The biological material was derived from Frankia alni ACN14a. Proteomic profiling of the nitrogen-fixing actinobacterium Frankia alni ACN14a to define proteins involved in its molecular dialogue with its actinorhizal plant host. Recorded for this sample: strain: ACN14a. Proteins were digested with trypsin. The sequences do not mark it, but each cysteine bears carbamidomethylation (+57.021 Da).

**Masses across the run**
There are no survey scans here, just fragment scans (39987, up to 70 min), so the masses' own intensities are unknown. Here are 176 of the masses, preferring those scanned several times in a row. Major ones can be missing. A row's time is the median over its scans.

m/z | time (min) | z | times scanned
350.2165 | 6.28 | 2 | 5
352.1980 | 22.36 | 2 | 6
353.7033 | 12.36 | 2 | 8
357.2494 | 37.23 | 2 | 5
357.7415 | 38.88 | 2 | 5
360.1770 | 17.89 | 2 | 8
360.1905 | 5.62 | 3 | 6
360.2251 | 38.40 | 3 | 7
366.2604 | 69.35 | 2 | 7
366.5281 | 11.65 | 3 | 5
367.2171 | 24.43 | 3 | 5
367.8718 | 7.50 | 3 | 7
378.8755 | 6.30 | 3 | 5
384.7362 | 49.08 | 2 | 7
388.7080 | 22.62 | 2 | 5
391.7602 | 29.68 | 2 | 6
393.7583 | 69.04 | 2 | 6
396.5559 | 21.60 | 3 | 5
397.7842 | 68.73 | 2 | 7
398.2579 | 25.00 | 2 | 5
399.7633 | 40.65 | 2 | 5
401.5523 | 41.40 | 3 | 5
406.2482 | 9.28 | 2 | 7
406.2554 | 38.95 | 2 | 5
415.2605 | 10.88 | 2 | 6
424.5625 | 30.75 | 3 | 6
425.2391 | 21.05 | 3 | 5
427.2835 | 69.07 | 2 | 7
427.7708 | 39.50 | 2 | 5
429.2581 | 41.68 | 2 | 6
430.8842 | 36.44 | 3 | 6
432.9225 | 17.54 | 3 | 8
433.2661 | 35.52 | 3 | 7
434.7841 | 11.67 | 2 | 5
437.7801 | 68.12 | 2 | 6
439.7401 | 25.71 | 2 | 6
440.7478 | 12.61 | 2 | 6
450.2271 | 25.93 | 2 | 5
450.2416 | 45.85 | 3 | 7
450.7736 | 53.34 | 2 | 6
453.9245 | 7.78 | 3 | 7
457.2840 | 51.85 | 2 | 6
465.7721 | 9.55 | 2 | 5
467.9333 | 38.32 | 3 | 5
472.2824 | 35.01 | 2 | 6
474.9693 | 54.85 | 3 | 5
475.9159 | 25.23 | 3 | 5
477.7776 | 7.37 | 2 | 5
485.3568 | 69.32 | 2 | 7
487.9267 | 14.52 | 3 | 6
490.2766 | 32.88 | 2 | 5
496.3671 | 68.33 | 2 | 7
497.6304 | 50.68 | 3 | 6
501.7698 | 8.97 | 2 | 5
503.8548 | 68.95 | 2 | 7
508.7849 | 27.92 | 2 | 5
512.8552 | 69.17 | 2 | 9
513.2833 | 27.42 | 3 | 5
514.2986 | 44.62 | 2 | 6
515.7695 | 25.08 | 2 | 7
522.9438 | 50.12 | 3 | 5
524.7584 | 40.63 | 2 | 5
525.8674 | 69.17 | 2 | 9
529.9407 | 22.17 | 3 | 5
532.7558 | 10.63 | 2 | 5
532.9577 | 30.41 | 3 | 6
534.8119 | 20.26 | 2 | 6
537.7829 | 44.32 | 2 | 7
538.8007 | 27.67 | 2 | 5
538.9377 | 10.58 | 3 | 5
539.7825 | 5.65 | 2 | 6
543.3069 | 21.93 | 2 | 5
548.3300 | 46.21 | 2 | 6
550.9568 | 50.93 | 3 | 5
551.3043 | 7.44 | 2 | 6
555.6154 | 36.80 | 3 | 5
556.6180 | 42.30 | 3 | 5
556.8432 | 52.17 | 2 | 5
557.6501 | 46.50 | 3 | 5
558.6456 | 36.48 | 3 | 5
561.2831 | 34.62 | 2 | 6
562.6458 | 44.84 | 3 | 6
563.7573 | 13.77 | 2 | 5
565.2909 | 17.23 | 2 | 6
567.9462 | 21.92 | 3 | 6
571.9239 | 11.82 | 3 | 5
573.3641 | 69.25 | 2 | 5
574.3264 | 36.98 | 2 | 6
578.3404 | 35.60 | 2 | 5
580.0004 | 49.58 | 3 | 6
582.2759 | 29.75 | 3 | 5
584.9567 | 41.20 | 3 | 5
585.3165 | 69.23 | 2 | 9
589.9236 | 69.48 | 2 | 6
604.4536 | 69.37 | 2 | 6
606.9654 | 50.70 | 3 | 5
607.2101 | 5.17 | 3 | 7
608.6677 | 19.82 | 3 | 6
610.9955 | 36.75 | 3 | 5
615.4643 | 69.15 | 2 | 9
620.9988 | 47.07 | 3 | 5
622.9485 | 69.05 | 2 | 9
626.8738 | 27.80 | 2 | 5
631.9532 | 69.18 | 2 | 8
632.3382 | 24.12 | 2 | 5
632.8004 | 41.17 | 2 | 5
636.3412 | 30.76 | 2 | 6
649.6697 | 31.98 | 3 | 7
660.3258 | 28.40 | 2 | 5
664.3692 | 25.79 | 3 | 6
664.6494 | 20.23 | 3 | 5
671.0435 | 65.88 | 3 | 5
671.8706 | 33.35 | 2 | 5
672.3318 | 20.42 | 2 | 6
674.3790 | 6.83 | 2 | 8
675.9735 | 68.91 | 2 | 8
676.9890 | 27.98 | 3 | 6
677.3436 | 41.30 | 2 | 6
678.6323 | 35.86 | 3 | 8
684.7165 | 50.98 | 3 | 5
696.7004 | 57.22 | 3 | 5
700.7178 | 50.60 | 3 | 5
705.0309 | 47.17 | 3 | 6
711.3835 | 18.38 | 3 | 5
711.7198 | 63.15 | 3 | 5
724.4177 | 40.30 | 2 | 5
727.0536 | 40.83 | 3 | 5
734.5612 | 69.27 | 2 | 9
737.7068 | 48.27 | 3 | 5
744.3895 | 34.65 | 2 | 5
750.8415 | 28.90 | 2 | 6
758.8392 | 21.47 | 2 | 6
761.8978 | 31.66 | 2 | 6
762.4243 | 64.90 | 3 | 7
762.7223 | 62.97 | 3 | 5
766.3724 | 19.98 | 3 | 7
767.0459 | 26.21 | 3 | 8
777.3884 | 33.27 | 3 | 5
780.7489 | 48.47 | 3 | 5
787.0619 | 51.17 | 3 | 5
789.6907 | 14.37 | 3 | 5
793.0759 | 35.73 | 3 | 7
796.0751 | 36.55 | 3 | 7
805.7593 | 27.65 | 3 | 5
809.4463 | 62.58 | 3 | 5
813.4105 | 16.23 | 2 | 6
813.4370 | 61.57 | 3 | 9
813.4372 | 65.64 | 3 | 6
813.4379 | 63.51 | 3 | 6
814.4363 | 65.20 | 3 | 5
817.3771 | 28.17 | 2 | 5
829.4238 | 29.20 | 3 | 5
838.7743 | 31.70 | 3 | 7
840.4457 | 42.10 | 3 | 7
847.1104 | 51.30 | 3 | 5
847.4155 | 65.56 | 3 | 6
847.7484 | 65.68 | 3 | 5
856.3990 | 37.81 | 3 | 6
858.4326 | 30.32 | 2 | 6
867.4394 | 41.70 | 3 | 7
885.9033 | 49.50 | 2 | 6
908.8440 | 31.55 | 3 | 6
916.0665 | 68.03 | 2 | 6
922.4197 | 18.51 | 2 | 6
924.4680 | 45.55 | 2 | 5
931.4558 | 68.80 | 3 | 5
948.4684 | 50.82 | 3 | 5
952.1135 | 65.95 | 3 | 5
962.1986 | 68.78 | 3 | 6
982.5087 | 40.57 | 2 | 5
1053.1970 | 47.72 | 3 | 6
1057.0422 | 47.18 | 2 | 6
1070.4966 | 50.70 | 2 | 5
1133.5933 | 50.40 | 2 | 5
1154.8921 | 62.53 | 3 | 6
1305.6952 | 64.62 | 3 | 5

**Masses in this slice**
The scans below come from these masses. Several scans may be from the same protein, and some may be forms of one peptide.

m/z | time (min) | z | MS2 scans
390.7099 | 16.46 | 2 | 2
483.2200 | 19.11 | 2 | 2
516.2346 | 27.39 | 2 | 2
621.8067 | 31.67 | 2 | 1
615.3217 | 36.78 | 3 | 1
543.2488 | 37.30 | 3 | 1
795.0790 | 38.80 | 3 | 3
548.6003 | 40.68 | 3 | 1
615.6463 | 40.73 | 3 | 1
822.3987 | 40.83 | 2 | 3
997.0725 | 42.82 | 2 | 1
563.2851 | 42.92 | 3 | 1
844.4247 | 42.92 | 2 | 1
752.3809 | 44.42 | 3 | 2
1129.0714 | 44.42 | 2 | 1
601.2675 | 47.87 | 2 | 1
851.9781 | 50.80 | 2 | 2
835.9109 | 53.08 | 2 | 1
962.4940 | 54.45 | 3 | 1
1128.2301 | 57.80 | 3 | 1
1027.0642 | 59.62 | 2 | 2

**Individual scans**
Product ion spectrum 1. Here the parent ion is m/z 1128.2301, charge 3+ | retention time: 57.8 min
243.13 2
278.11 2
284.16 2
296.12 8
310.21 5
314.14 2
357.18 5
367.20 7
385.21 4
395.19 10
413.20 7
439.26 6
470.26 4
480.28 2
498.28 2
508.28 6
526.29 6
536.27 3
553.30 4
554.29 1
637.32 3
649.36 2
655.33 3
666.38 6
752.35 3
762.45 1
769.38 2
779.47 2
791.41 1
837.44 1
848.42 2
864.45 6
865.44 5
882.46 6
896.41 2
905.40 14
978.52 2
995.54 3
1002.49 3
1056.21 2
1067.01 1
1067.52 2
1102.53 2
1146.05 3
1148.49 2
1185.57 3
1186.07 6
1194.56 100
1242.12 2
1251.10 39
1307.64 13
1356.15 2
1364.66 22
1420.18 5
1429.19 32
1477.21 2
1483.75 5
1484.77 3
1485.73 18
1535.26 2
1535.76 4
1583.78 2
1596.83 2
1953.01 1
Peptide call: ESPVIENLLPSAELVSSLRAEQDYSYTSER
Confidence in the match: 99%
Source protein: Halogenase (FRAAL4634, Q0RGW0)
Peak labels: 243.13 = IE internal, 284.16 = SPV internal, 296.12 = b(3)-H2O, 310.21 = PVI internal, 314.14 = b(3), 357.18 = IEN internal, 385.21 = a(4), 395.19 = b(4)-H2O, 413.20 = b(4), 439.26 = PVIE internal, 470.26 = IENL internal, 508.28 = b(5)-H2O, 526.29 = b(5), 553.30 = PVIEN internal, 637.32 = b(6)-H2O, 655.33 = b(6), 666.38 = PVIENL internal, 752.35 = b(7)-NH3, 769.38 = b(7), 864.45 = b(8)-H2O, 865.44 = b(8)-NH3, 882.46 = b(8), 896.41 = y(15)^2+, 905.40 = y(7), 978.52 = b(9)-NH3, 995.54 = b(9), 1002.49 = y(17)^2+, 1067.01 = y(18)^2+, 1067.52 = y(18)^2+ isotope, 1102.53 = y(19)^2+, 1146.05 = y(20)^2+, 1148.49 = y(9), 1185.57 = y(21)-H2O^2+, 1186.07 = y(21)-NH3^2+, 1194.56 = y(21)^2+, 1242.12 = y(22)-H2O^2+, 1251.10 = y(22)^2+, 1307.64 = y(23)^2+, 1356.15 = b(25)-NH3^2+, 1364.66 = b(25)^2+, 1420.18 = y(25)-H2O^2+, 1429.19 = y(25)^2+, 1477.21 = y(26)-NH3^2+, 1485.73 = y(26)^2+, 1535.26 = y(27)^2+, 1535.76 = y(27)^2+ isotope, 1583.78 = y(28)^2+

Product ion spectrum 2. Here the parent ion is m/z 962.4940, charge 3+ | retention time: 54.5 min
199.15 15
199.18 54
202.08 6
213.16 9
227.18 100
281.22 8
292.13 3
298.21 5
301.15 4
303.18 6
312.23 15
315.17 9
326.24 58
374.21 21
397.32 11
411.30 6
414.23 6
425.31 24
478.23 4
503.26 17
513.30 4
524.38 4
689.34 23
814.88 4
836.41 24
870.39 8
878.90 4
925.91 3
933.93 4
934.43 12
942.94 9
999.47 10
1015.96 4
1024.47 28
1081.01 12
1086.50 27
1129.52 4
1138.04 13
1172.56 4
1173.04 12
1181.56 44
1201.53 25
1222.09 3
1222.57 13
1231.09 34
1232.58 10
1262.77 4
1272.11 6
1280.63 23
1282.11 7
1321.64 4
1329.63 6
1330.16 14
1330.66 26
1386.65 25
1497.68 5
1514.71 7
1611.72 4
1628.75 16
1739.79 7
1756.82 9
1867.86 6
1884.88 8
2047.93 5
Peptide call: LLVVVSNLYQQNQGKDSYFWEAQR
Confidence in the match: 99%
Source protein: Halogenase (FRAAL4634, Q0RGW0)
Peak labels: 199.15 = VV internal, 199.18 = a(2), 202.08 = SN internal, 213.16 = LV internal, 227.18 = b(2), 292.13 = YQ internal, 298.21 = VVV internal, 301.15 = VSN internal, 303.18 = y(2), 312.23 = LVV internal, 315.17 = SNL internal, 326.24 = b(3), 374.21 = y(3), 397.32 = a(4), 411.30 = LVVV internal, 414.23 = VSNL internal, 425.31 = b(4), 478.23 = SNLY internal, 503.26 = y(4), 524.38 = b(5), 689.34 = y(5), 814.88 = y(13)^2+, 836.41 = y(6), 870.39 = y(14)-NH3^2+, 878.90 = y(14)^2+, 933.93 = y(15)-H2O^2+, 934.43 = y(15)-NH3^2+, 942.94 = y(15)^2+, 999.47 = y(7), 1015.96 = y(16)-NH3^2+, 1024.47 = y(16)^2+, 1081.01 = y(17)^2+, 1086.50 = y(8), 1129.52 = y(18)-NH3^2+, 1138.04 = y(18)^2+, 1173.04 = y(19)-NH3^2+, 1181.56 = y(19)^2+, 1201.53 = y(9), 1222.57 = y(20)-NH3^2+, 1231.09 = y(20)^2+, 1272.11 = y(21)-NH3^2+, 1280.63 = y(21)^2+, 1321.64 = y(22)-NH3^2+, 1329.63 = y(10), 1330.16 = y(22)^2+, 1330.66 = y(22)^2+ isotope, 1386.65 = y(11), 1497.68 = y(12)-NH3, 1514.71 = y(12), 1611.72 = y(13)-NH3, 1628.75 = y(13), 1739.79 = y(14)-NH3, 1756.82 = y(14), 1884.88 = y(15), 2047.93 = y(16)

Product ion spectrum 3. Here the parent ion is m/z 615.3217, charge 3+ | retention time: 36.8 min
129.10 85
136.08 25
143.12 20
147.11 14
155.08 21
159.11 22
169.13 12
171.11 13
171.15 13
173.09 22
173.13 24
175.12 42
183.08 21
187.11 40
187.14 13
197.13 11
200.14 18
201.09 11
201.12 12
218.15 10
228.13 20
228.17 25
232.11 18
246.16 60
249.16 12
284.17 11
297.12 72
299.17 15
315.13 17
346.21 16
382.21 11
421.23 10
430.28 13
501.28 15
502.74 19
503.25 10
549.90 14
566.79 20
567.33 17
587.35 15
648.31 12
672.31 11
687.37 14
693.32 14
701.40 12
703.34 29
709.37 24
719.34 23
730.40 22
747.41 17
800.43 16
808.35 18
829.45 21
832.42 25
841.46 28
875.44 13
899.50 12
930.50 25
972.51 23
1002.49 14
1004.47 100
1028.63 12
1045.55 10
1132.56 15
Peptide call: RQNGESLESIYHAAIR
Confidence in the match: 90%
Source protein: Halogenase (FRAAL4634, Q0RGW0)
Peak labels: 136.08 = imm Y, 175.12 = y(1), 284.17 = y(5)^2+, 430.28 = y(4), 567.33 = y(5), 672.31 = b(6), 730.40 = y(6), 930.50 = y(8)
Likely co-fragmented peptide: EANLSVVKPVDTMDGAAK, 3+, precursor 615.65. Ions: 147.11 = y(1), 201.09 = b(2), 218.15 = y(2), 315.13 = b(3), 346.21 = y(4), 693.32 = y(7), 808.35 = y(8), 1004.47 = y(10), 1132.56 = y(11)

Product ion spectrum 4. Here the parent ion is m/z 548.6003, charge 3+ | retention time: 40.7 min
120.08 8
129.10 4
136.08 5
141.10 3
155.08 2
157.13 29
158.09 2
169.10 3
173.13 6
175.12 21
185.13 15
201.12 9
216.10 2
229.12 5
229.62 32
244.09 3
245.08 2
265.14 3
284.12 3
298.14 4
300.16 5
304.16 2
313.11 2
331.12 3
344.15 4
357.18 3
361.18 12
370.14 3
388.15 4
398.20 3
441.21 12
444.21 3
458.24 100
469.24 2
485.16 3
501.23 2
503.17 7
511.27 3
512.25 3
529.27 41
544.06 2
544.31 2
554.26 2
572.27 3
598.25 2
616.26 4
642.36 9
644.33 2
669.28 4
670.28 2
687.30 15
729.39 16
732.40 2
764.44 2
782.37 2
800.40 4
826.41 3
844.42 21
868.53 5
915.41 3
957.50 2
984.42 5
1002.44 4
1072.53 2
Peptide call: ALDGSQDIDSLAPGER
Confidence in the match: 99%
Source protein: Halogenase (FRAAL4634, Q0RGW0)
Peak labels: 141.10 = AP-CO internal, 155.08 = PG internal, 157.13 = a(2), 158.09 = y(1)-NH3, 169.10 = AP internal, 173.13 = SL-CO internal, 175.12 = y(1), 185.13 = b(2), 201.12 = SL internal, 216.10 = SQ internal, 229.12 = LD internal, 229.62 = y(4)^2+, 244.09 = QD internal, 265.14 = y(5)^2+, 284.12 = PGE internal, 300.16 = b(3), 304.16 = y(2), 313.11 = SQD-H2O internal, 331.12 = SQD internal, 357.18 = b(4), 361.18 = y(3), 388.15 = DGSQ internal, 441.21 = y(4)-NH3, 444.21 = b(5), 458.24 = y(4), 511.27 = y(5)-H2O, 512.25 = y(5)-NH3, 529.27 = y(5), 554.26 = b(6)-H2O, 572.27 = b(6), 642.36 = y(6), 669.28 = b(7)-H2O, 687.30 = b(7), 729.39 = y(7), 782.37 = b(8)-H2O, 826.41 = y(8)-H2O, 844.42 = y(8), 915.41 = b(9), 957.50 = y(9), 984.42 = b(10)-H2O, 1002.44 = b(10), 1072.53 = y(10)

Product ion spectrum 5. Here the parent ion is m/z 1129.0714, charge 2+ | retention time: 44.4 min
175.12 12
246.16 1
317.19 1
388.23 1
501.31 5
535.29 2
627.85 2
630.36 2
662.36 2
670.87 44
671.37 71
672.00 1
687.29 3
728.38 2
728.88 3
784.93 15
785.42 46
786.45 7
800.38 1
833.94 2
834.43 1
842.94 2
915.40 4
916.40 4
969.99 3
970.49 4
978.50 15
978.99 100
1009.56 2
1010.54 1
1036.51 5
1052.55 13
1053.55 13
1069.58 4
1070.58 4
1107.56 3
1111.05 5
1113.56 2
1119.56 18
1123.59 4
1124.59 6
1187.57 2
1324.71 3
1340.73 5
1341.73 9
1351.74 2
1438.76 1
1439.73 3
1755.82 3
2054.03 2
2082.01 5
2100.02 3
Peptide call: ALDGSQDIDSLAPGERELAAAR at M+2
Confidence in the match: 99%
Source protein: Halogenase (FRAAL4634, Q0RGW0)
Peak labels: 175.12 = y(1), 246.16 = y(2), 317.19 = y(3), 388.23 = y(4), 501.31 = y(5), 630.36 = y(6), 662.36 = y(13)-NH3^2+, 670.87 = y(13)^2+, 671.37 = y(13)^2+ isotope, 687.29 = b(7), 728.38 = y(14)^2+, 728.88 = y(14)^2+ isotope, 784.93 = y(15)^2+, 785.42 = y(15)^2+ isotope, 786.45 = y(7), 800.38 = b(8), 915.40 = b(9), 916.40 = b(9) isotope, 978.50 = y(19)^2+, 978.99 = y(19)^2+ isotope, 1052.55 = y(10)-NH3, 1053.55 = y(10)-NH3 isotope, 1069.58 = y(10), 1070.58 = y(10) isotope, 1119.56 = prec-NH3^2+, 1123.59 = y(11)-NH3, 1124.59 = y(11)-NH3 isotope, 1340.73 = y(13), 1341.73 = y(13) isotope

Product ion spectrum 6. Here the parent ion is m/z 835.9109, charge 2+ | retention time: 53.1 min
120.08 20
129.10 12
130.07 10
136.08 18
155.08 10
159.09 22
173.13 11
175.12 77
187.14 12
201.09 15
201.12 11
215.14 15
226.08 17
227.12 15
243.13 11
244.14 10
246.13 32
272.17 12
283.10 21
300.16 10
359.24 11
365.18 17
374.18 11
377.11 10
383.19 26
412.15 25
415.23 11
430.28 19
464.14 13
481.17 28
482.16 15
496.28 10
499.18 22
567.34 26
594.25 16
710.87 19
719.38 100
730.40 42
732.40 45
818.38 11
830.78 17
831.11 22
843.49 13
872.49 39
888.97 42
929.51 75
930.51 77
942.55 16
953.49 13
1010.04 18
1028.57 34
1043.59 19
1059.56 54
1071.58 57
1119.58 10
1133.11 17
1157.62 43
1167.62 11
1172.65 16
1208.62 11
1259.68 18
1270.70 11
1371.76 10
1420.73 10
Relative to scan 3, the neutral mass is about 173.14 Da lighter. Shared peaks include scan 3's y(1), y(4), y(5), y(6) and y(8). Moved by the same mass: scan 3's b(6) to 499.18 (b(5) here).
Peptide call: (pyro)-QNGESLESIYHAAIR
Confidence in the match: 99%
Source protein: Halogenase (FRAAL4634, Q0RGW0)
Peak labels: 136.08 = imm Y, 175.12 = y(1), 226.08 = b(2), 283.10 = b(3), 359.24 = y(3), 412.15 = b(4), 430.28 = y(4), 481.17 = b(5)-H2O, 482.16 = b(5)-NH3, 499.18 = b(5), 567.34 = y(5), 594.25 = b(6)-H2O, 730.40 = y(6), 843.49 = y(7), 930.51 = y(8), 1059.56 = y(9), 1172.65 = y(10), 1259.68 = y(11)
Likely co-fragmented peptide: EAVTIEVGPGLTVTER, 2+, precursor 835.95. Ions: 201.09 = b(2), 300.16 = b(3), 872.49 = y(8), 929.51 = y(9), 953.49 = b(10), 1028.57 = y(10), 1157.62 = y(11), 1167.62 = b(12), 1270.70 = y(12)

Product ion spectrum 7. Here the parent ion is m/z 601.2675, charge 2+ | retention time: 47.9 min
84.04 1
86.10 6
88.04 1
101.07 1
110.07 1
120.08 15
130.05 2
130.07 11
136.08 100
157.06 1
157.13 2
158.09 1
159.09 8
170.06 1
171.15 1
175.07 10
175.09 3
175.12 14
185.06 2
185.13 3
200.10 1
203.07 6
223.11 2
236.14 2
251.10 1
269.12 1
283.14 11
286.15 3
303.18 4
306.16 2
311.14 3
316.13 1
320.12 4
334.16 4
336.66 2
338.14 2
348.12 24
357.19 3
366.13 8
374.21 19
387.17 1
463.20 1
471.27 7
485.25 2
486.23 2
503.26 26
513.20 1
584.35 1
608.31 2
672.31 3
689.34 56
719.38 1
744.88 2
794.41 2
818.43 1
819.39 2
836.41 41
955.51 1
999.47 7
Relative to scan 2, this peptide measures about 1683.94 Da lighter. Shared peaks include scan 2's y(2), y(3), y(4), y(5), y(6) and y(7).
Peptide call: DSYFWEAQR
Confidence in the match: 99%
Source protein: Halogenase (FRAAL4634, Q0RGW0)
Peak labels: 84.04 = imm E-H2O, 88.04 = a(1), 101.07 = imm Q, 120.08 = imm F, 136.08 = imm Y, 158.09 = y(1)-NH3, 159.09 = imm W, 175.07 = a(2), 175.12 = y(1), 185.06 = b(2)-H2O, 200.10 = AQ internal, 203.07 = b(2), 223.11 = SY-CO internal, 251.10 = SY internal, 283.14 = YF-CO internal, 286.15 = y(2)-NH3, 303.18 = y(2), 306.16 = FW-CO internal, 311.14 = YF internal, 316.13 = WE internal, 334.16 = FW internal, 336.66 = y(5)-NH3^2+, 338.14 = a(3), 348.12 = b(3)-H2O, 357.19 = y(3)-NH3, 366.13 = b(3), 374.21 = y(3), 387.17 = WEA internal, 463.20 = FWE internal, 486.23 = y(4)-NH3, 503.26 = y(4), 513.20 = b(4), 672.31 = y(5)-NH3, 689.34 = y(5), 836.41 = y(6), 999.47 = y(7)

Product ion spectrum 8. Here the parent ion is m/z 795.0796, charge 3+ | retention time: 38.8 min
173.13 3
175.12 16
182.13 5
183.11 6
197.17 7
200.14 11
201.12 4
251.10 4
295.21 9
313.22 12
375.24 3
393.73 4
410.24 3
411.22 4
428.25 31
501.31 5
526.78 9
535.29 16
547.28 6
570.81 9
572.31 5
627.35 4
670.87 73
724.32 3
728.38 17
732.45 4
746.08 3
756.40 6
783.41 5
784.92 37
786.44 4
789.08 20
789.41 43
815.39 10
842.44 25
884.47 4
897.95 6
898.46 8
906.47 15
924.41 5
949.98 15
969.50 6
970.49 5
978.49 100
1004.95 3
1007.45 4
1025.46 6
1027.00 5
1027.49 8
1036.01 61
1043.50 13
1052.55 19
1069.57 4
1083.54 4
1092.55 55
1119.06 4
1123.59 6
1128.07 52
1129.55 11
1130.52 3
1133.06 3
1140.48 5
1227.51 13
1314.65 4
Peptide call: KALDGSQDIDSLAPGERELAAAR
Confidence in the match: 99%
Source protein: Halogenase (FRAAL4634, Q0RGW0)
Peak labels: 173.13 = SL-CO internal, 175.12 = y(1), 182.13 = b(2)-H2O, 183.11 = b(2)-NH3, 200.14 = b(2), 201.12 = SL internal, 295.21 = b(3)-H2O, 313.22 = b(3), 393.73 = y(7)^2+, 410.24 = b(4)-H2O, 411.22 = b(4)-NH3, 428.25 = b(4), 501.31 = y(5), 526.78 = y(10)-NH3^2+, 535.29 = y(10)^2+, 570.81 = y(11)^2+, 572.31 = b(6), 627.35 = y(12)^2+, 670.87 = y(13)^2+, 728.38 = y(14)^2+, 784.92 = y(15)^2+, 789.08 = prec-H2O^3+, 789.41 = prec-NH3^3+, 815.39 = b(8), 842.44 = y(16)^2+, 897.95 = y(17)-NH3^2+, 898.46 = y(17)-NH3^2+ isotope, 906.47 = y(17)^2+, 949.98 = y(18)^2+, 969.50 = y(19)-H2O^2+, 978.49 = y(19)^2+, 1027.00 = y(20)-H2O^2+, 1027.49 = y(20)-NH3^2+, 1036.01 = y(20)^2+, 1043.50 = b(10), 1052.55 = y(10)-NH3, 1069.57 = y(10), 1083.54 = y(21)-H2O^2+, 1092.55 = y(21)^2+, 1119.06 = y(22)-H2O^2+, 1123.59 = y(11)-NH3, 1128.07 = y(22)^2+, 1314.65 = b(13)

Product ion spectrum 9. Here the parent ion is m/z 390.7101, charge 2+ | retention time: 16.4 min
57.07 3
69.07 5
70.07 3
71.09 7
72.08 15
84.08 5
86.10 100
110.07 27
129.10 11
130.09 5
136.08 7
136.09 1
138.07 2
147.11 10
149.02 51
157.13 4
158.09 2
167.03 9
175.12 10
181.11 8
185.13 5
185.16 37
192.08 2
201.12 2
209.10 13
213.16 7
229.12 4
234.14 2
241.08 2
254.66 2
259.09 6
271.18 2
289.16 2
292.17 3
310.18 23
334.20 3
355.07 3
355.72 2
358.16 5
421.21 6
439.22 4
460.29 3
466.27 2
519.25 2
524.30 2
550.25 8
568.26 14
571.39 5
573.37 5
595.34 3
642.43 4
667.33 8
Peptide call: no confident match

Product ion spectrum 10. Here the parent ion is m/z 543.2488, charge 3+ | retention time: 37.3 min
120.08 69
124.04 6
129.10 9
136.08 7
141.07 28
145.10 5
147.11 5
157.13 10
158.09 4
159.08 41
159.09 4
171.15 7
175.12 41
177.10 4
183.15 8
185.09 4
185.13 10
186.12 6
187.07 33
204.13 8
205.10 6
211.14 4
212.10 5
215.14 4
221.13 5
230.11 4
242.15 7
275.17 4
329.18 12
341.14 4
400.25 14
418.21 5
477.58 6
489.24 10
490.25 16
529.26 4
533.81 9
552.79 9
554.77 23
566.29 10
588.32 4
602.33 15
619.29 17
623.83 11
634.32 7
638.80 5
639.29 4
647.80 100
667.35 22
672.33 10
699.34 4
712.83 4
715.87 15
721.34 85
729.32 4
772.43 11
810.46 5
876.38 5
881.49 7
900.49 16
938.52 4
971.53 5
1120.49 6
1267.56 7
Peptide call: GEFGEEAARDLYDR
Confidence in the match: 99%
Source protein: Halogenase (FRAAL4634, Q0RGW0)
Peak labels: 120.08 = imm F, 136.08 = imm Y, 158.09 = y(1)-NH3, 159.08 = a(2), 175.12 = y(1), 177.10 = FG-CO internal, 187.07 = b(2), 205.10 = FG internal, 490.25 = y(8)^2+, 554.77 = y(9)^2+, 566.29 = y(4), 619.29 = y(10)^2+, 638.80 = y(11)-H2O^2+, 639.29 = y(11)-NH3^2+, 647.80 = y(11)^2+, 712.83 = y(12)-NH3^2+, 721.34 = y(12)^2+
Likely co-fragmented peptide: LAGAGLLAGGER, 2+, precursor 542.81. Ions: 185.13 = b(2), 242.15 = b(3), 418.21 = y(4), 489.24 = y(5), 602.33 = y(6), 772.43 = y(8), 900.49 = y(10), 971.53 = y(11)

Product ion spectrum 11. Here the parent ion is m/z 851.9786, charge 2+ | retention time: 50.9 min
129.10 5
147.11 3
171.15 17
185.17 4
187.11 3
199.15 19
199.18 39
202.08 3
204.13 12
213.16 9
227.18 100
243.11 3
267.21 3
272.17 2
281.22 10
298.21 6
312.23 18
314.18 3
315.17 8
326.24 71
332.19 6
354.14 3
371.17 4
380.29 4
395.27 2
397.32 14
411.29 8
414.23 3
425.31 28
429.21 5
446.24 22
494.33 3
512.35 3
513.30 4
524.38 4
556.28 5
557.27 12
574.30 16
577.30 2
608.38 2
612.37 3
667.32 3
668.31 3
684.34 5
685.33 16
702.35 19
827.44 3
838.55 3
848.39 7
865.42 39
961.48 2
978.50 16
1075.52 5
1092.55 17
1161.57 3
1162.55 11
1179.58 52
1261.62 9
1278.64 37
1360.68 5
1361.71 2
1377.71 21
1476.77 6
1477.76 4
Compared with scan 2, the neutral mass is about 1182.52 Da lighter. The peaks in common include that scan's b(2), b(3), b(4) and b(5). Moved by the same mass: that scan's y(10) to 147.11 (y(1) here), y(11) to 204.13 (y(2) here), y(12) to 332.19 (y(3) here), y(13) to 446.24 (y(4) here), y(14) to 574.30 (y(5) here).
Peptide call: LLVVVSNLYQQNQGK
Confidence in the match: 99%
Source protein: Halogenase (FRAAL4634, Q0RGW0)
Peak labels: 129.10 = y(1)-H2O, 147.11 = y(1), 171.15 = VV-CO internal, 185.17 = LV-CO internal, 187.11 = y(2)-NH3, 199.15 = VV internal, 199.18 = a(2), 202.08 = SN internal, 204.13 = y(2), 213.16 = LV internal, 227.18 = b(2), 243.11 = QN internal, 298.21 = VVV internal, 312.23 = LVV internal, 314.18 = y(3)-H2O, 315.17 = y(3)-NH3, 326.24 = b(3), 332.19 = y(3), 371.17 = QQN internal, 397.32 = a(4), 411.29 = LVVV internal, 414.23 = VSNL internal, 425.31 = b(4), 429.21 = y(4)-NH3, 446.24 = y(4), 524.38 = b(5), 557.27 = y(5)-NH3, 574.30 = y(5), 685.33 = y(6)-NH3, 702.35 = y(6), 838.55 = b(8), 848.39 = y(7)-NH3, 865.42 = y(7), 978.50 = y(8), 1075.52 = y(9)-NH3, 1092.55 = y(9), 1161.57 = y(10)-H2O, 1162.55 = y(10)-NH3, 1179.58 = y(10), 1261.62 = y(11)-NH3, 1278.64 = y(11), 1360.68 = y(12)-NH3, 1377.71 = y(12), 1476.77 = y(13)

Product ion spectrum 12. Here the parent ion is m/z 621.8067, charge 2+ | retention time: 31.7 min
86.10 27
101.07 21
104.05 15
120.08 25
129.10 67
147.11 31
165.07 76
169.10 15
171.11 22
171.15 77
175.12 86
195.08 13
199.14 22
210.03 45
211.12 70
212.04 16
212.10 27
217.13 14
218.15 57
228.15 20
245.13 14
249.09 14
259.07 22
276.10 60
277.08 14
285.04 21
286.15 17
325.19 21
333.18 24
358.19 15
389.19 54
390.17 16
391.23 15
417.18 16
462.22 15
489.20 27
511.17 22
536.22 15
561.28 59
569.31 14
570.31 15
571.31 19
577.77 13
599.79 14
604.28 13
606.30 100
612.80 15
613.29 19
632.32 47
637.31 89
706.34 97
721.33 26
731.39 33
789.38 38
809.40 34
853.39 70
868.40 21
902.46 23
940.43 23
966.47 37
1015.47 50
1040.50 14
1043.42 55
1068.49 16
Peptide call: ARFFDTAMQR
Confidence in the match: 99%
Source protein: Halogenase (FRAAL4634, Q0RGW0)
Peak labels: 101.07 = imm Q, 104.05 = imm M, 120.08 = imm F, 175.12 = y(1), 211.12 = b(2)-NH3, 228.15 = b(2), 286.15 = y(2)-NH3, 358.19 = b(3)-NH3, 577.77 = y(9)-NH3^2+, 606.30 = y(5), 612.80 = prec-H2O^2+, 613.29 = prec-NH3^2+, 637.31 = b(5), 721.33 = y(6), 809.40 = b(7), 868.40 = y(7), 940.43 = b(8), 1015.47 = y(8), 1040.50 = a(9), 1068.49 = b(9)
Likely co-fragmented peptide: M(ox)QIM(ox)PFEDAK, 2+, precursor 621.28. Ions: 147.11 = y(1), 218.15 = y(2), 276.10 = b(2), 333.18 = y(3), 389.19 = b(3), 462.22 = y(4), 536.22 = b(4), 706.34 = y(6)

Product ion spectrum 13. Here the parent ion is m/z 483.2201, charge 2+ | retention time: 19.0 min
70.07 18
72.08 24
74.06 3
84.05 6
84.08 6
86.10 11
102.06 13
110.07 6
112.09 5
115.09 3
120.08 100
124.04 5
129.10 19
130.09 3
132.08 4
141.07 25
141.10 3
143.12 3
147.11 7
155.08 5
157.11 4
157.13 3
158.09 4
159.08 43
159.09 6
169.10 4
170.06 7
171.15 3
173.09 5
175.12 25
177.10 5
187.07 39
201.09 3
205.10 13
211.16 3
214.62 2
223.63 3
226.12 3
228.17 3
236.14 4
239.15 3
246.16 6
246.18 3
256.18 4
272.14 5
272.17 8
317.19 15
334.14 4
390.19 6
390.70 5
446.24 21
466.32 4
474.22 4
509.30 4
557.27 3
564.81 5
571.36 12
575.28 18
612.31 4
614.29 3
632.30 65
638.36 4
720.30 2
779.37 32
Against scan 10, this peptide measures about 662.30 Da lighter. Recurring here: scan 10's b(2) and y(1). Shifted by that mass, divided by the ion's charge: that scan's y(12)^2+ to 390.19 (y(7)^2+ here).
Peptide call: GEFGEEAAR
Confidence in the match: 99%
Source protein: Halogenase (FRAAL4634, Q0RGW0)
Peak labels: 84.05 = imm E-H2O, 102.06 = imm E, 112.09 = imm R-NH3, 120.08 = imm F, 157.11 = y(1)-H2O, 158.09 = y(1)-NH3, 159.08 = a(2), 173.09 = EA-CO internal, 175.12 = y(1), 177.10 = FG-CO internal, 187.07 = b(2), 201.09 = EA internal, 205.10 = FG internal, 246.16 = y(2), 317.19 = y(3), 334.14 = b(3), 390.19 = y(7)^2+, 446.24 = y(4), 474.22 = prec-H2O^2+, 557.27 = y(5)-H2O, 575.28 = y(5), 614.29 = y(6)-H2O, 632.30 = y(6), 779.37 = y(7)

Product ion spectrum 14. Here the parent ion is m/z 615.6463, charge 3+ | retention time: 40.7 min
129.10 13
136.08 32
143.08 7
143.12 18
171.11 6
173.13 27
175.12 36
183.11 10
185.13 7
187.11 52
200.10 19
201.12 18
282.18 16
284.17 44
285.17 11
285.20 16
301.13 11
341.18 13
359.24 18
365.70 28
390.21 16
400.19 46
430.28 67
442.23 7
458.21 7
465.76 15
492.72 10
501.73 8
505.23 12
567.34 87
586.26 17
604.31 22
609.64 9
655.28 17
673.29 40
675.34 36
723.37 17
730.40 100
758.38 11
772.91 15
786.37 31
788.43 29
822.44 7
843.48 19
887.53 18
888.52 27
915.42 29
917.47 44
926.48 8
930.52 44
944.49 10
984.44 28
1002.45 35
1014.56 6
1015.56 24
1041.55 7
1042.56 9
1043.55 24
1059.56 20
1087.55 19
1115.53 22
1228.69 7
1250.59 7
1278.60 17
Relative to scan 3, the neutral mass is about 0.97 Da heavier. Recurring here: that scan's y(1), y(4), y(5), y(5)^2+, y(6) and y(8). Shifted by that mass: scan 3's b(6) to 673.29.
Peptide call: RQN(deam)GESLESIYHAAIR
Confidence in the match: 99%
Source protein: Halogenase (FRAAL4634, Q0RGW0)
Peak labels: 136.08 = imm Y, 143.08 = AA internal, 173.13 = SL-CO internal, 175.12 = y(1), 183.11 = SL-H2O internal, 185.13 = AI internal, 201.12 = SL internal, 284.17 = y(5)^2+, 285.17 = b(2), 301.13 = YH internal, 359.24 = y(3), 365.70 = y(6)^2+, 400.19 = b(3), 430.28 = y(4), 458.21 = b(8)^2+, 465.76 = y(8)^2+, 492.72 = b(9)-H2O^2+, 501.73 = b(9)^2+, 567.34 = y(5), 586.26 = b(5), 609.64 = prec-H2O^3+, 655.28 = b(6)-H2O, 673.29 = b(6), 723.37 = y(13)^2+, 730.40 = y(6), 758.38 = a(7), 786.37 = b(7), 843.48 = y(7), 915.42 = b(8), 930.52 = y(8), 984.44 = b(9)-H2O, 1002.45 = b(9), 1041.55 = y(9)-H2O, 1059.56 = y(9), 1115.53 = b(10), 1278.60 = b(11)

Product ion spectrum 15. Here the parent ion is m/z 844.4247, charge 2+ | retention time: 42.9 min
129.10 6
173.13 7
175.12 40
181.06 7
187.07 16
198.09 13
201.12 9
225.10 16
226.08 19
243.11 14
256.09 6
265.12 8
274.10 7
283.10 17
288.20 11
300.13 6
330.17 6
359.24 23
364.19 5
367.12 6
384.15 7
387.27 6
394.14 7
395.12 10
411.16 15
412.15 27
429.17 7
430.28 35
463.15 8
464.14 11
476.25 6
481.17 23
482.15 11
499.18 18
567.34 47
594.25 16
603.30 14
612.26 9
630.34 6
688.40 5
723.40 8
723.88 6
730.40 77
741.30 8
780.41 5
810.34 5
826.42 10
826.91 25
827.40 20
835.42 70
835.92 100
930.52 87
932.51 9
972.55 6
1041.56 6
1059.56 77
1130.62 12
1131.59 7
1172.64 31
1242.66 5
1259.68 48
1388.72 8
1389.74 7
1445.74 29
Against scan 6, the neutral mass is about 17.03 Da heavier. The peaks in common include that scan's y(3), y(4), y(5), y(6), y(8), y(9), y(10) and y(11). Moved by the same mass: that scan's b(2) to 243.11, b(3) to 300.13, b(4) to 429.17.
Peptide call: QNGESLESIYHAAIR
Confidence in the match: 99%
Source protein: Halogenase (FRAAL4634, Q0RGW0)
Peak labels: 173.13 = SL-CO internal, 175.12 = y(1), 187.07 = GE internal, 201.12 = SL internal, 225.10 = b(2)-H2O, 226.08 = b(2)-NH3, 243.11 = b(2), 256.09 = GES-H2O internal, 274.10 = GES internal, 283.10 = b(3)-NH3, 288.20 = y(2), 300.13 = b(3), 330.17 = ESL internal, 359.24 = y(3), 364.19 = SIY internal, 411.16 = b(4)-H2O, 412.15 = b(4)-NH3, 429.17 = b(4), 430.28 = y(4), 499.18 = b(5)-NH3, 567.34 = y(5), 612.26 = b(6)-NH3, 630.34 = y(11)^2+, 730.40 = y(6), 741.30 = b(7)-NH3, 835.42 = prec-H2O^2+, 835.92 = prec-NH3^2+, 930.52 = y(8), 1041.56 = y(9)-H2O, 1059.56 = y(9), 1172.64 = y(10), 1242.66 = y(11)-NH3, 1259.68 = y(11), 1388.72 = y(12), 1445.74 = y(13)
Likely co-fragmented peptide: DSGVTVSAGQVLVTNGGK, 2+, precursor 844.95. Ions: 476.25 = y(5), 688.40 = y(7), 972.55 = y(10), 1130.62 = y(12)

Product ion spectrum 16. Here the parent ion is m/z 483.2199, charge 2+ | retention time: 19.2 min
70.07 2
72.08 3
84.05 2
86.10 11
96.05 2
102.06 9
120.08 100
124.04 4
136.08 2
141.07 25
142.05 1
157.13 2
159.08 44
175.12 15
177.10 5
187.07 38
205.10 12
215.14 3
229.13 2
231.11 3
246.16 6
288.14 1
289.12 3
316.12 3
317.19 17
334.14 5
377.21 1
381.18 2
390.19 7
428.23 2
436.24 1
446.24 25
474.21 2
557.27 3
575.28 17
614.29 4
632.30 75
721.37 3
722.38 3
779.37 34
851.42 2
Same precursor as scan 13 and at about the same time. The peaks in common include scan 13's y(1), y(2), y(3), y(4), y(5), y(6), y(7) and y(7)^2+.
Peptide call: GEFGEEAAR
Confidence in the match: 99%
Source protein: Halogenase (FRAAL4634, Q0RGW0)
Peak labels: 84.05 = imm E-H2O, 102.06 = imm E, 120.08 = imm F, 159.08 = a(2), 175.12 = y(1), 177.10 = FG-CO internal, 187.07 = b(2), 205.10 = FG internal, 229.13 = y(2)-NH3, 246.16 = y(2), 317.19 = y(3), 334.14 = b(3), 381.18 = y(7)-H2O^2+, 390.19 = y(7)^2+, 428.23 = y(4)-H2O, 446.24 = y(4), 474.21 = prec-H2O^2+, 557.27 = y(5)-H2O, 575.28 = y(5), 614.29 = y(6)-H2O, 632.30 = y(6), 779.37 = y(7)

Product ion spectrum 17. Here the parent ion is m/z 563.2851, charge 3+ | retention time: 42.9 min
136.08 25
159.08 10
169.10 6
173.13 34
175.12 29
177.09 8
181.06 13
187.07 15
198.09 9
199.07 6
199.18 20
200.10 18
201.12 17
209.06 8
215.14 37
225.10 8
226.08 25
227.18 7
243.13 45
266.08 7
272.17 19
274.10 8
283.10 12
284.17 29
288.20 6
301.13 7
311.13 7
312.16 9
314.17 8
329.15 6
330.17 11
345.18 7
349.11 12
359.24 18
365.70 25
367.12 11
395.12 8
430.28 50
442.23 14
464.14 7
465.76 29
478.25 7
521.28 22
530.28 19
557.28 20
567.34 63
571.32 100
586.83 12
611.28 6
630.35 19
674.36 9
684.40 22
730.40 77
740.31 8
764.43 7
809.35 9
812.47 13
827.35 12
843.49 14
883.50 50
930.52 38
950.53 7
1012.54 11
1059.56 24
Same neutral mass as scan 15, in a different charge state and at about the same time. Recurring here: that scan's y(2), y(3), y(4), y(5), y(6), y(8), y(9) and y(11)^2+.
Peptide call: QNGESLESIYHAAIR
Confidence in the match: 99%
Source protein: Halogenase (FRAAL4634, Q0RGW0)
Peak labels: 136.08 = imm Y, 159.08 = GE-CO internal, 173.13 = SL-CO internal, 175.12 = y(1), 187.07 = GE internal, 201.12 = SL internal, 225.10 = b(2)-H2O, 226.08 = b(2)-NH3, 274.10 = GES internal, 283.10 = b(3)-NH3, 284.17 = y(5)^2+, 288.20 = y(2), 301.13 = YH internal, 312.16 = ESL-H2O internal, 330.17 = ESL internal, 359.24 = y(3), 365.70 = y(6)^2+, 430.28 = y(4), 465.76 = y(8)^2+, 521.28 = y(9)-H2O^2+, 530.28 = y(9)^2+, 557.28 = prec-H2O^3+, 567.34 = y(5), 586.83 = y(10)^2+, 611.28 = b(6)-H2O, 630.35 = y(11)^2+, 730.40 = y(6), 827.35 = b(8)-H2O, 843.49 = y(7), 930.52 = y(8), 1059.56 = y(9)
Likely co-fragmented peptide: IEAQIPGLER, 2+, precursor 563.32. Ions: 243.13 = b(2), 314.17 = b(3), 442.23 = b(4), 571.32 = y(5), 684.40 = y(6), 812.47 = y(7), 883.50 = y(8), 1012.54 = y(9)

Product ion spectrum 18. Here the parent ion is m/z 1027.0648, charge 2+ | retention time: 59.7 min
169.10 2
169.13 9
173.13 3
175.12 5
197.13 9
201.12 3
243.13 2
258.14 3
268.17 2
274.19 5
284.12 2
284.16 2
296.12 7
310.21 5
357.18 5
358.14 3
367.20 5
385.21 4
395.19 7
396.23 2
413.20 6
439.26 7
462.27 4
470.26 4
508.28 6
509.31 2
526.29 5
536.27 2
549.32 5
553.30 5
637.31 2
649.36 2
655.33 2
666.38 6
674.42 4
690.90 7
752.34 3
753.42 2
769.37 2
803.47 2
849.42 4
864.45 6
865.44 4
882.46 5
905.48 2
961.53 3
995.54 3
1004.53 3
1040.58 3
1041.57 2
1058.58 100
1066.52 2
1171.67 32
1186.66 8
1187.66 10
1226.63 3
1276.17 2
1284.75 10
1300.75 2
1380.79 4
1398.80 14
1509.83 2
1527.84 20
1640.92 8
Relative to scan 1, this peptide measures about 1329.55 Da lighter. Recurring here: that scan's b(4), b(5), b(6), b(7), b(8) and b(9).
Peptide call: ESPVIENLLPSAELVSSLR
Confidence in the match: 99%
Source protein: Halogenase (FRAAL4634, Q0RGW0)
Peak labels: 169.13 = PV-CO internal, 173.13 = SL-CO internal, 175.12 = y(1), 197.13 = PV internal, 201.12 = SL internal, 243.13 = IE internal, 284.16 = SPV internal, 296.12 = b(3)-H2O, 310.21 = PVI internal, 357.18 = IEN internal, 385.21 = a(4), 395.19 = b(4)-H2O, 413.20 = b(4), 439.26 = PVIE internal, 462.27 = y(4), 470.26 = IENL internal, 508.28 = b(5)-H2O, 526.29 = b(5), 553.30 = PVIEN internal, 637.31 = b(6)-H2O, 655.33 = b(6), 666.38 = PVIENL internal, 674.42 = y(6), 690.90 = y(13)-H2O^2+, 752.34 = b(7)-NH3, 769.37 = b(7), 803.47 = y(7), 864.45 = b(8)-H2O, 882.46 = b(8), 961.53 = y(9), 995.54 = b(9), 1040.58 = y(10)-H2O, 1041.57 = y(10)-NH3, 1058.58 = y(10), 1171.67 = y(11), 1284.75 = y(12), 1380.79 = y(13)-H2O, 1398.80 = y(13), 1509.83 = y(14)-H2O, 1527.84 = y(14), 1640.92 = y(15)

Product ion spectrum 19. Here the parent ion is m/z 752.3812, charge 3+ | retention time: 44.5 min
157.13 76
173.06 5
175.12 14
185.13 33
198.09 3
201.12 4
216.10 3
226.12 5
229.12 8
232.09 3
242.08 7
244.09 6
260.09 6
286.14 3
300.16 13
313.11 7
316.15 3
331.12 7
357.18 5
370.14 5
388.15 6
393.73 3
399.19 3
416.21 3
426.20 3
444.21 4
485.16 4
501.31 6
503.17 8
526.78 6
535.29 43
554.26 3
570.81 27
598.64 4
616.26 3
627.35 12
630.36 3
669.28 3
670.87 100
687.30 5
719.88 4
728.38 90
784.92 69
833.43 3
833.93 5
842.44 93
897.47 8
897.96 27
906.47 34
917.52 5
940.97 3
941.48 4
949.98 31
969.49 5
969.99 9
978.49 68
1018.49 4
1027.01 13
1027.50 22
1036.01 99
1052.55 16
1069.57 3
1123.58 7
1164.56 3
Relative to scan 8, the neutral mass is about 128.10 Da lighter. Shared peaks include that scan's y(13)^2+, y(14)^2+, y(15)^2+, y(16)^2+, y(17)^2+, y(18)^2+, y(19)^2+ and y(20)^2+. Moved by the same mass: that scan's b(3) to 185.13 (b(2) here), b(4) to 300.16 (b(3) here), b(6) to 444.21 (b(5) here), b(8) to 687.30 (b(7) here).
Peptide call: ALDGSQDIDSLAPGERELAAAR
Confidence in the match: 99%
Source protein: Halogenase (FRAAL4634, Q0RGW0)
Peak labels: 157.13 = a(2), 173.06 = DG internal, 175.12 = y(1), 185.13 = b(2), 198.09 = SQ-H2O internal, 201.12 = SL internal, 216.10 = SQ internal, 226.12 = APG internal, 229.12 = LD internal, 242.08 = DGS-H2O internal, 244.09 = QD internal, 260.09 = DGS internal, 286.14 = LDG internal, 300.16 = b(3), 313.11 = SQD-H2O internal, 316.15 = IDS internal, 331.12 = SQD internal, 357.18 = b(4), 388.15 = DGSQ internal, 393.73 = y(7)^2+, 416.21 = a(5), 426.20 = b(5)-H2O, 444.21 = b(5), 501.31 = y(5), 526.78 = y(10)-NH3^2+, 535.29 = y(10)^2+, 554.26 = b(6)-H2O, 570.81 = y(11)^2+, 627.35 = y(12)^2+, 630.36 = y(6), 669.28 = b(7)-H2O, 670.87 = y(13)^2+, 687.30 = b(7), 728.38 = y(14)^2+, 784.92 = y(15)^2+, 833.43 = y(16)-H2O^2+, 833.93 = y(16)-NH3^2+, 842.44 = y(16)^2+, 897.47 = y(17)-H2O^2+, 897.96 = y(17)-NH3^2+, 906.47 = y(17)^2+, 940.97 = y(18)-H2O^2+, 941.48 = y(18)-H2O^2+ isotope, 949.98 = y(18)^2+, 969.49 = y(19)-H2O^2+, 969.99 = y(19)-H2O^2+ isotope, 978.49 = y(19)^2+, 1027.01 = y(20)-H2O^2+, 1027.50 = y(20)-NH3^2+, 1036.01 = y(20)^2+, 1052.55 = y(10)-NH3, 1069.57 = y(10), 1123.58 = y(11)-NH3

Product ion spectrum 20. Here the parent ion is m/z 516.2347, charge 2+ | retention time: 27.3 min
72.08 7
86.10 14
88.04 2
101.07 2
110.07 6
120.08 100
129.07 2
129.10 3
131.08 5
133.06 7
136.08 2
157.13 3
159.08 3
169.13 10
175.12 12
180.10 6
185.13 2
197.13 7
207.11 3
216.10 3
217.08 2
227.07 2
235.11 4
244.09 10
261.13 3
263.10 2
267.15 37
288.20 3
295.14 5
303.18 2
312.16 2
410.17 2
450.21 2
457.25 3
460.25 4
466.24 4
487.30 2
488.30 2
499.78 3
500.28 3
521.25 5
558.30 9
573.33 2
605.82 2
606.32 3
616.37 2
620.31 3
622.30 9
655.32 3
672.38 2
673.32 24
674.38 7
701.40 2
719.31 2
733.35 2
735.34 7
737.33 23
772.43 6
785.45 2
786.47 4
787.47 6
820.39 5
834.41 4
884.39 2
Peptide call: FFDTAM(ox)QR
Confidence in the match: 99%
Source protein: Halogenase (FRAAL4634, Q0RGW0)
Peak labels: 88.04 = imm D, 101.07 = imm Q, 120.08 = imm F, 175.12 = y(1), 217.08 = DT internal, 235.11 = FD-CO internal, 261.13 = y(4)^2+, 263.10 = FD internal, 267.15 = a(2), 295.14 = b(2), 303.18 = y(2), 410.17 = b(3), 450.21 = y(3), 457.25 = y(4)-CH4SO, 521.25 = y(4), 558.30 = y(5)-CH4SO, 622.30 = y(5), 719.31 = y(6)-H2O, 737.33 = y(6), 820.39 = y(7)-CH4SO, 884.39 = y(7)

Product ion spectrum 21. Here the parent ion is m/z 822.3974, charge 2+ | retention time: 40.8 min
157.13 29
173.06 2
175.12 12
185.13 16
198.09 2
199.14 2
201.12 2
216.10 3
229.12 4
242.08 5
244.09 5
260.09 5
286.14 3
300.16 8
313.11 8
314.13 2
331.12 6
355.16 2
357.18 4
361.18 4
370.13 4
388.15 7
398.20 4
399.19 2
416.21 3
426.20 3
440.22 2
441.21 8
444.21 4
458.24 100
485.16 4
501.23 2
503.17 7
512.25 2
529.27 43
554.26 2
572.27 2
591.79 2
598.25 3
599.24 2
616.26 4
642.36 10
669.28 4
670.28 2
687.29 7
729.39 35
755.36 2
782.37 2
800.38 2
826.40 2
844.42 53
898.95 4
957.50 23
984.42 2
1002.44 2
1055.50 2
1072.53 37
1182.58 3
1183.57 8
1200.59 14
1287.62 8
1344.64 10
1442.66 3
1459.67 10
The same neutral mass as scan 4, at another charge and at about the same time. Recurring here: scan 4's y(3), y(4), y(5), y(6), y(7), y(8), y(9) and y(10).
Peptide call: ALDGSQDIDSLAPGER
Confidence in the match: 99%
Source protein: Halogenase (FRAAL4634, Q0RGW0)
Peak labels: 157.13 = a(2), 173.06 = DG internal, 175.12 = y(1), 185.13 = b(2), 198.09 = SQ-H2O internal, 201.12 = SL internal, 216.10 = SQ internal, 229.12 = LD internal, 242.08 = DGS-H2O internal, 244.09 = QD internal, 260.09 = DGS internal, 286.14 = LDG internal, 300.16 = b(3), 313.11 = SQD-H2O internal, 331.12 = SQD internal, 355.16 = APGE internal, 357.18 = b(4), 361.18 = y(3), 388.15 = DGSQ internal, 416.21 = a(5), 426.20 = b(5)-H2O, 440.22 = y(4)-H2O, 441.21 = y(4)-NH3, 444.21 = b(5), 458.24 = y(4), 512.25 = y(5)-NH3, 529.27 = y(5), 554.26 = b(6)-H2O, 572.27 = b(6), 591.79 = y(11)-H2O^2+, 642.36 = y(6), 669.28 = b(7)-H2O, 687.29 = b(7), 729.39 = y(7), 782.37 = b(8)-H2O, 800.38 = b(8), 826.40 = y(8)-H2O, 844.42 = y(8), 957.50 = y(9), 984.42 = b(10)-H2O, 1002.44 = b(10), 1055.50 = y(10)-NH3, 1072.53 = y(10), 1182.58 = y(11)-H2O, 1183.57 = y(11)-NH3, 1200.59 = y(11), 1287.62 = y(12), 1344.64 = y(13), 1459.67 = y(14)

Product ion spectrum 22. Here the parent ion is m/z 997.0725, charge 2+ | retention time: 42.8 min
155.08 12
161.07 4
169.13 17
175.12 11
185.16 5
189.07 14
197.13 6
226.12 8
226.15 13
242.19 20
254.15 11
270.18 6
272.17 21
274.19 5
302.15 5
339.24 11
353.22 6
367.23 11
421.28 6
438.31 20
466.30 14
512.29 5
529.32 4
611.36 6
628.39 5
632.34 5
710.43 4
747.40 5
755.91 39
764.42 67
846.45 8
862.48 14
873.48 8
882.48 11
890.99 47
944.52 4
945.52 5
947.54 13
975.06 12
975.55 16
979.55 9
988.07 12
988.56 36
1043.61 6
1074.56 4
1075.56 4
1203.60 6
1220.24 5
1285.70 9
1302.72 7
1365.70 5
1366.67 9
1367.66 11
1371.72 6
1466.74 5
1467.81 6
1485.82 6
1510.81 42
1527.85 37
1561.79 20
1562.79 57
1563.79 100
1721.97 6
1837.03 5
Peptide call: VLGPVPQGGQGLYVVTRPR
Confidence in the match: 99%
Source protein: Halogenase (FRAAL4634, Q0RGW0)
Peak labels: 155.08 = GP internal, 169.13 = PV-CO internal, 175.12 = y(1), 185.16 = a(2), 197.13 = PV internal, 226.12 = PQ internal, 242.19 = a(3), 254.15 = GPV internal, 270.18 = b(3), 272.17 = y(2), 339.24 = a(4), 367.23 = b(4), 438.31 = a(5), 466.30 = b(5), 512.29 = y(4)-NH3, 529.32 = y(4), 611.36 = y(5)-NH3, 628.39 = y(5), 710.43 = y(6)-NH3, 755.91 = y(14)-NH3^2+, 764.42 = y(14)^2+, 862.48 = y(16)^2+, 873.48 = y(7)-NH3, 882.48 = y(17)-NH3^2+, 890.99 = y(17)^2+, 947.54 = y(18)^2+, 988.07 = prec-H2O^2+, 988.56 = prec-NH3^2+, 1043.61 = y(9)-NH3, 1285.70 = y(12)-NH3, 1302.72 = y(12), 1510.81 = y(14)-NH3, 1527.85 = y(14), 1721.97 = b(17)
Likely co-fragmented peptide: GMLKPVYEEAQLGTAEVR, 2+, precursor 996.02. Ions: 189.07 = b(2), 274.19 = y(2), 302.15 = b(3), 632.34 = y(6), 944.52 = y(9), 1561.79 = y(14)

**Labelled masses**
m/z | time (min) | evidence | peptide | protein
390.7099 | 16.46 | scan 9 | not assigned | -
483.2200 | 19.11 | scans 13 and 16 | GEFGEEAAR | Halogenase (Q0RGW0)
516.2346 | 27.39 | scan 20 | FFDTAM(ox)QR | Halogenase (Q0RGW0)
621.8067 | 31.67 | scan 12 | ARFFDTAMQR | Halogenase (Q0RGW0)
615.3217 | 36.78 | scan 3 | RQNGESLESIYHAAIR | Halogenase (Q0RGW0)
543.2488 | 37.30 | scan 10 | GEFGEEAARDLYDR | Halogenase (Q0RGW0)
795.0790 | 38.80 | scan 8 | KALDGSQDIDSLAPGERELAAAR | Halogenase (Q0RGW0)
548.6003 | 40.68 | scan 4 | ALDGSQDIDSLAPGER | Halogenase (Q0RGW0)
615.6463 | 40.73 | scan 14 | RQN(deam)GESLESIYHAAIR | Halogenase (Q0RGW0)
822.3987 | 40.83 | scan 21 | ALDGSQDIDSLAPGER | Halogenase (Q0RGW0)
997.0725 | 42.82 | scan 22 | VLGPVPQGGQGLYVVTRPR | Halogenase (Q0RGW0)
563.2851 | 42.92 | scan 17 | QNGESLESIYHAAIR | Halogenase (Q0RGW0)
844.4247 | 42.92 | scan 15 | QNGESLESIYHAAIR | Halogenase (Q0RGW0)
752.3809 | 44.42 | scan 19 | ALDGSQDIDSLAPGERELAAAR | Halogenase (Q0RGW0)
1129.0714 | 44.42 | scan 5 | ALDGSQDIDSLAPGERELAAAR at M+2 | Halogenase (Q0RGW0)
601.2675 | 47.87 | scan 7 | DSYFWEAQR | Halogenase (Q0RGW0)
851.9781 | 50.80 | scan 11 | LLVVVSNLYQQNQGK | Halogenase (Q0RGW0)
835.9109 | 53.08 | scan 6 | (pyro)-QNGESLESIYHAAIR | Halogenase (Q0RGW0)
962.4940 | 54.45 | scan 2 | LLVVVSNLYQQNQGKDSYFWEAQR | Halogenase (Q0RGW0)
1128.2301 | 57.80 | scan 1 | ESPVIENLLPSAELVSSLRAEQDYSYTSER | Halogenase (Q0RGW0)
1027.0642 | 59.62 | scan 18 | ESPVIENLLPSAELVSSLR | Halogenase (Q0RGW0)

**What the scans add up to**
- Scans 1, 2, 3, 4, 5, 6, 7, 8, 10, 11, 12, 13, 14, 15, 16, 17, 18, 19, 20, 21 and 22: 15 peptides of Halogenase (FRAAL4634, Q0RGW0). These scans cover residues 241-286, 330-343, 352-375 and 443-494 of its 501 residues.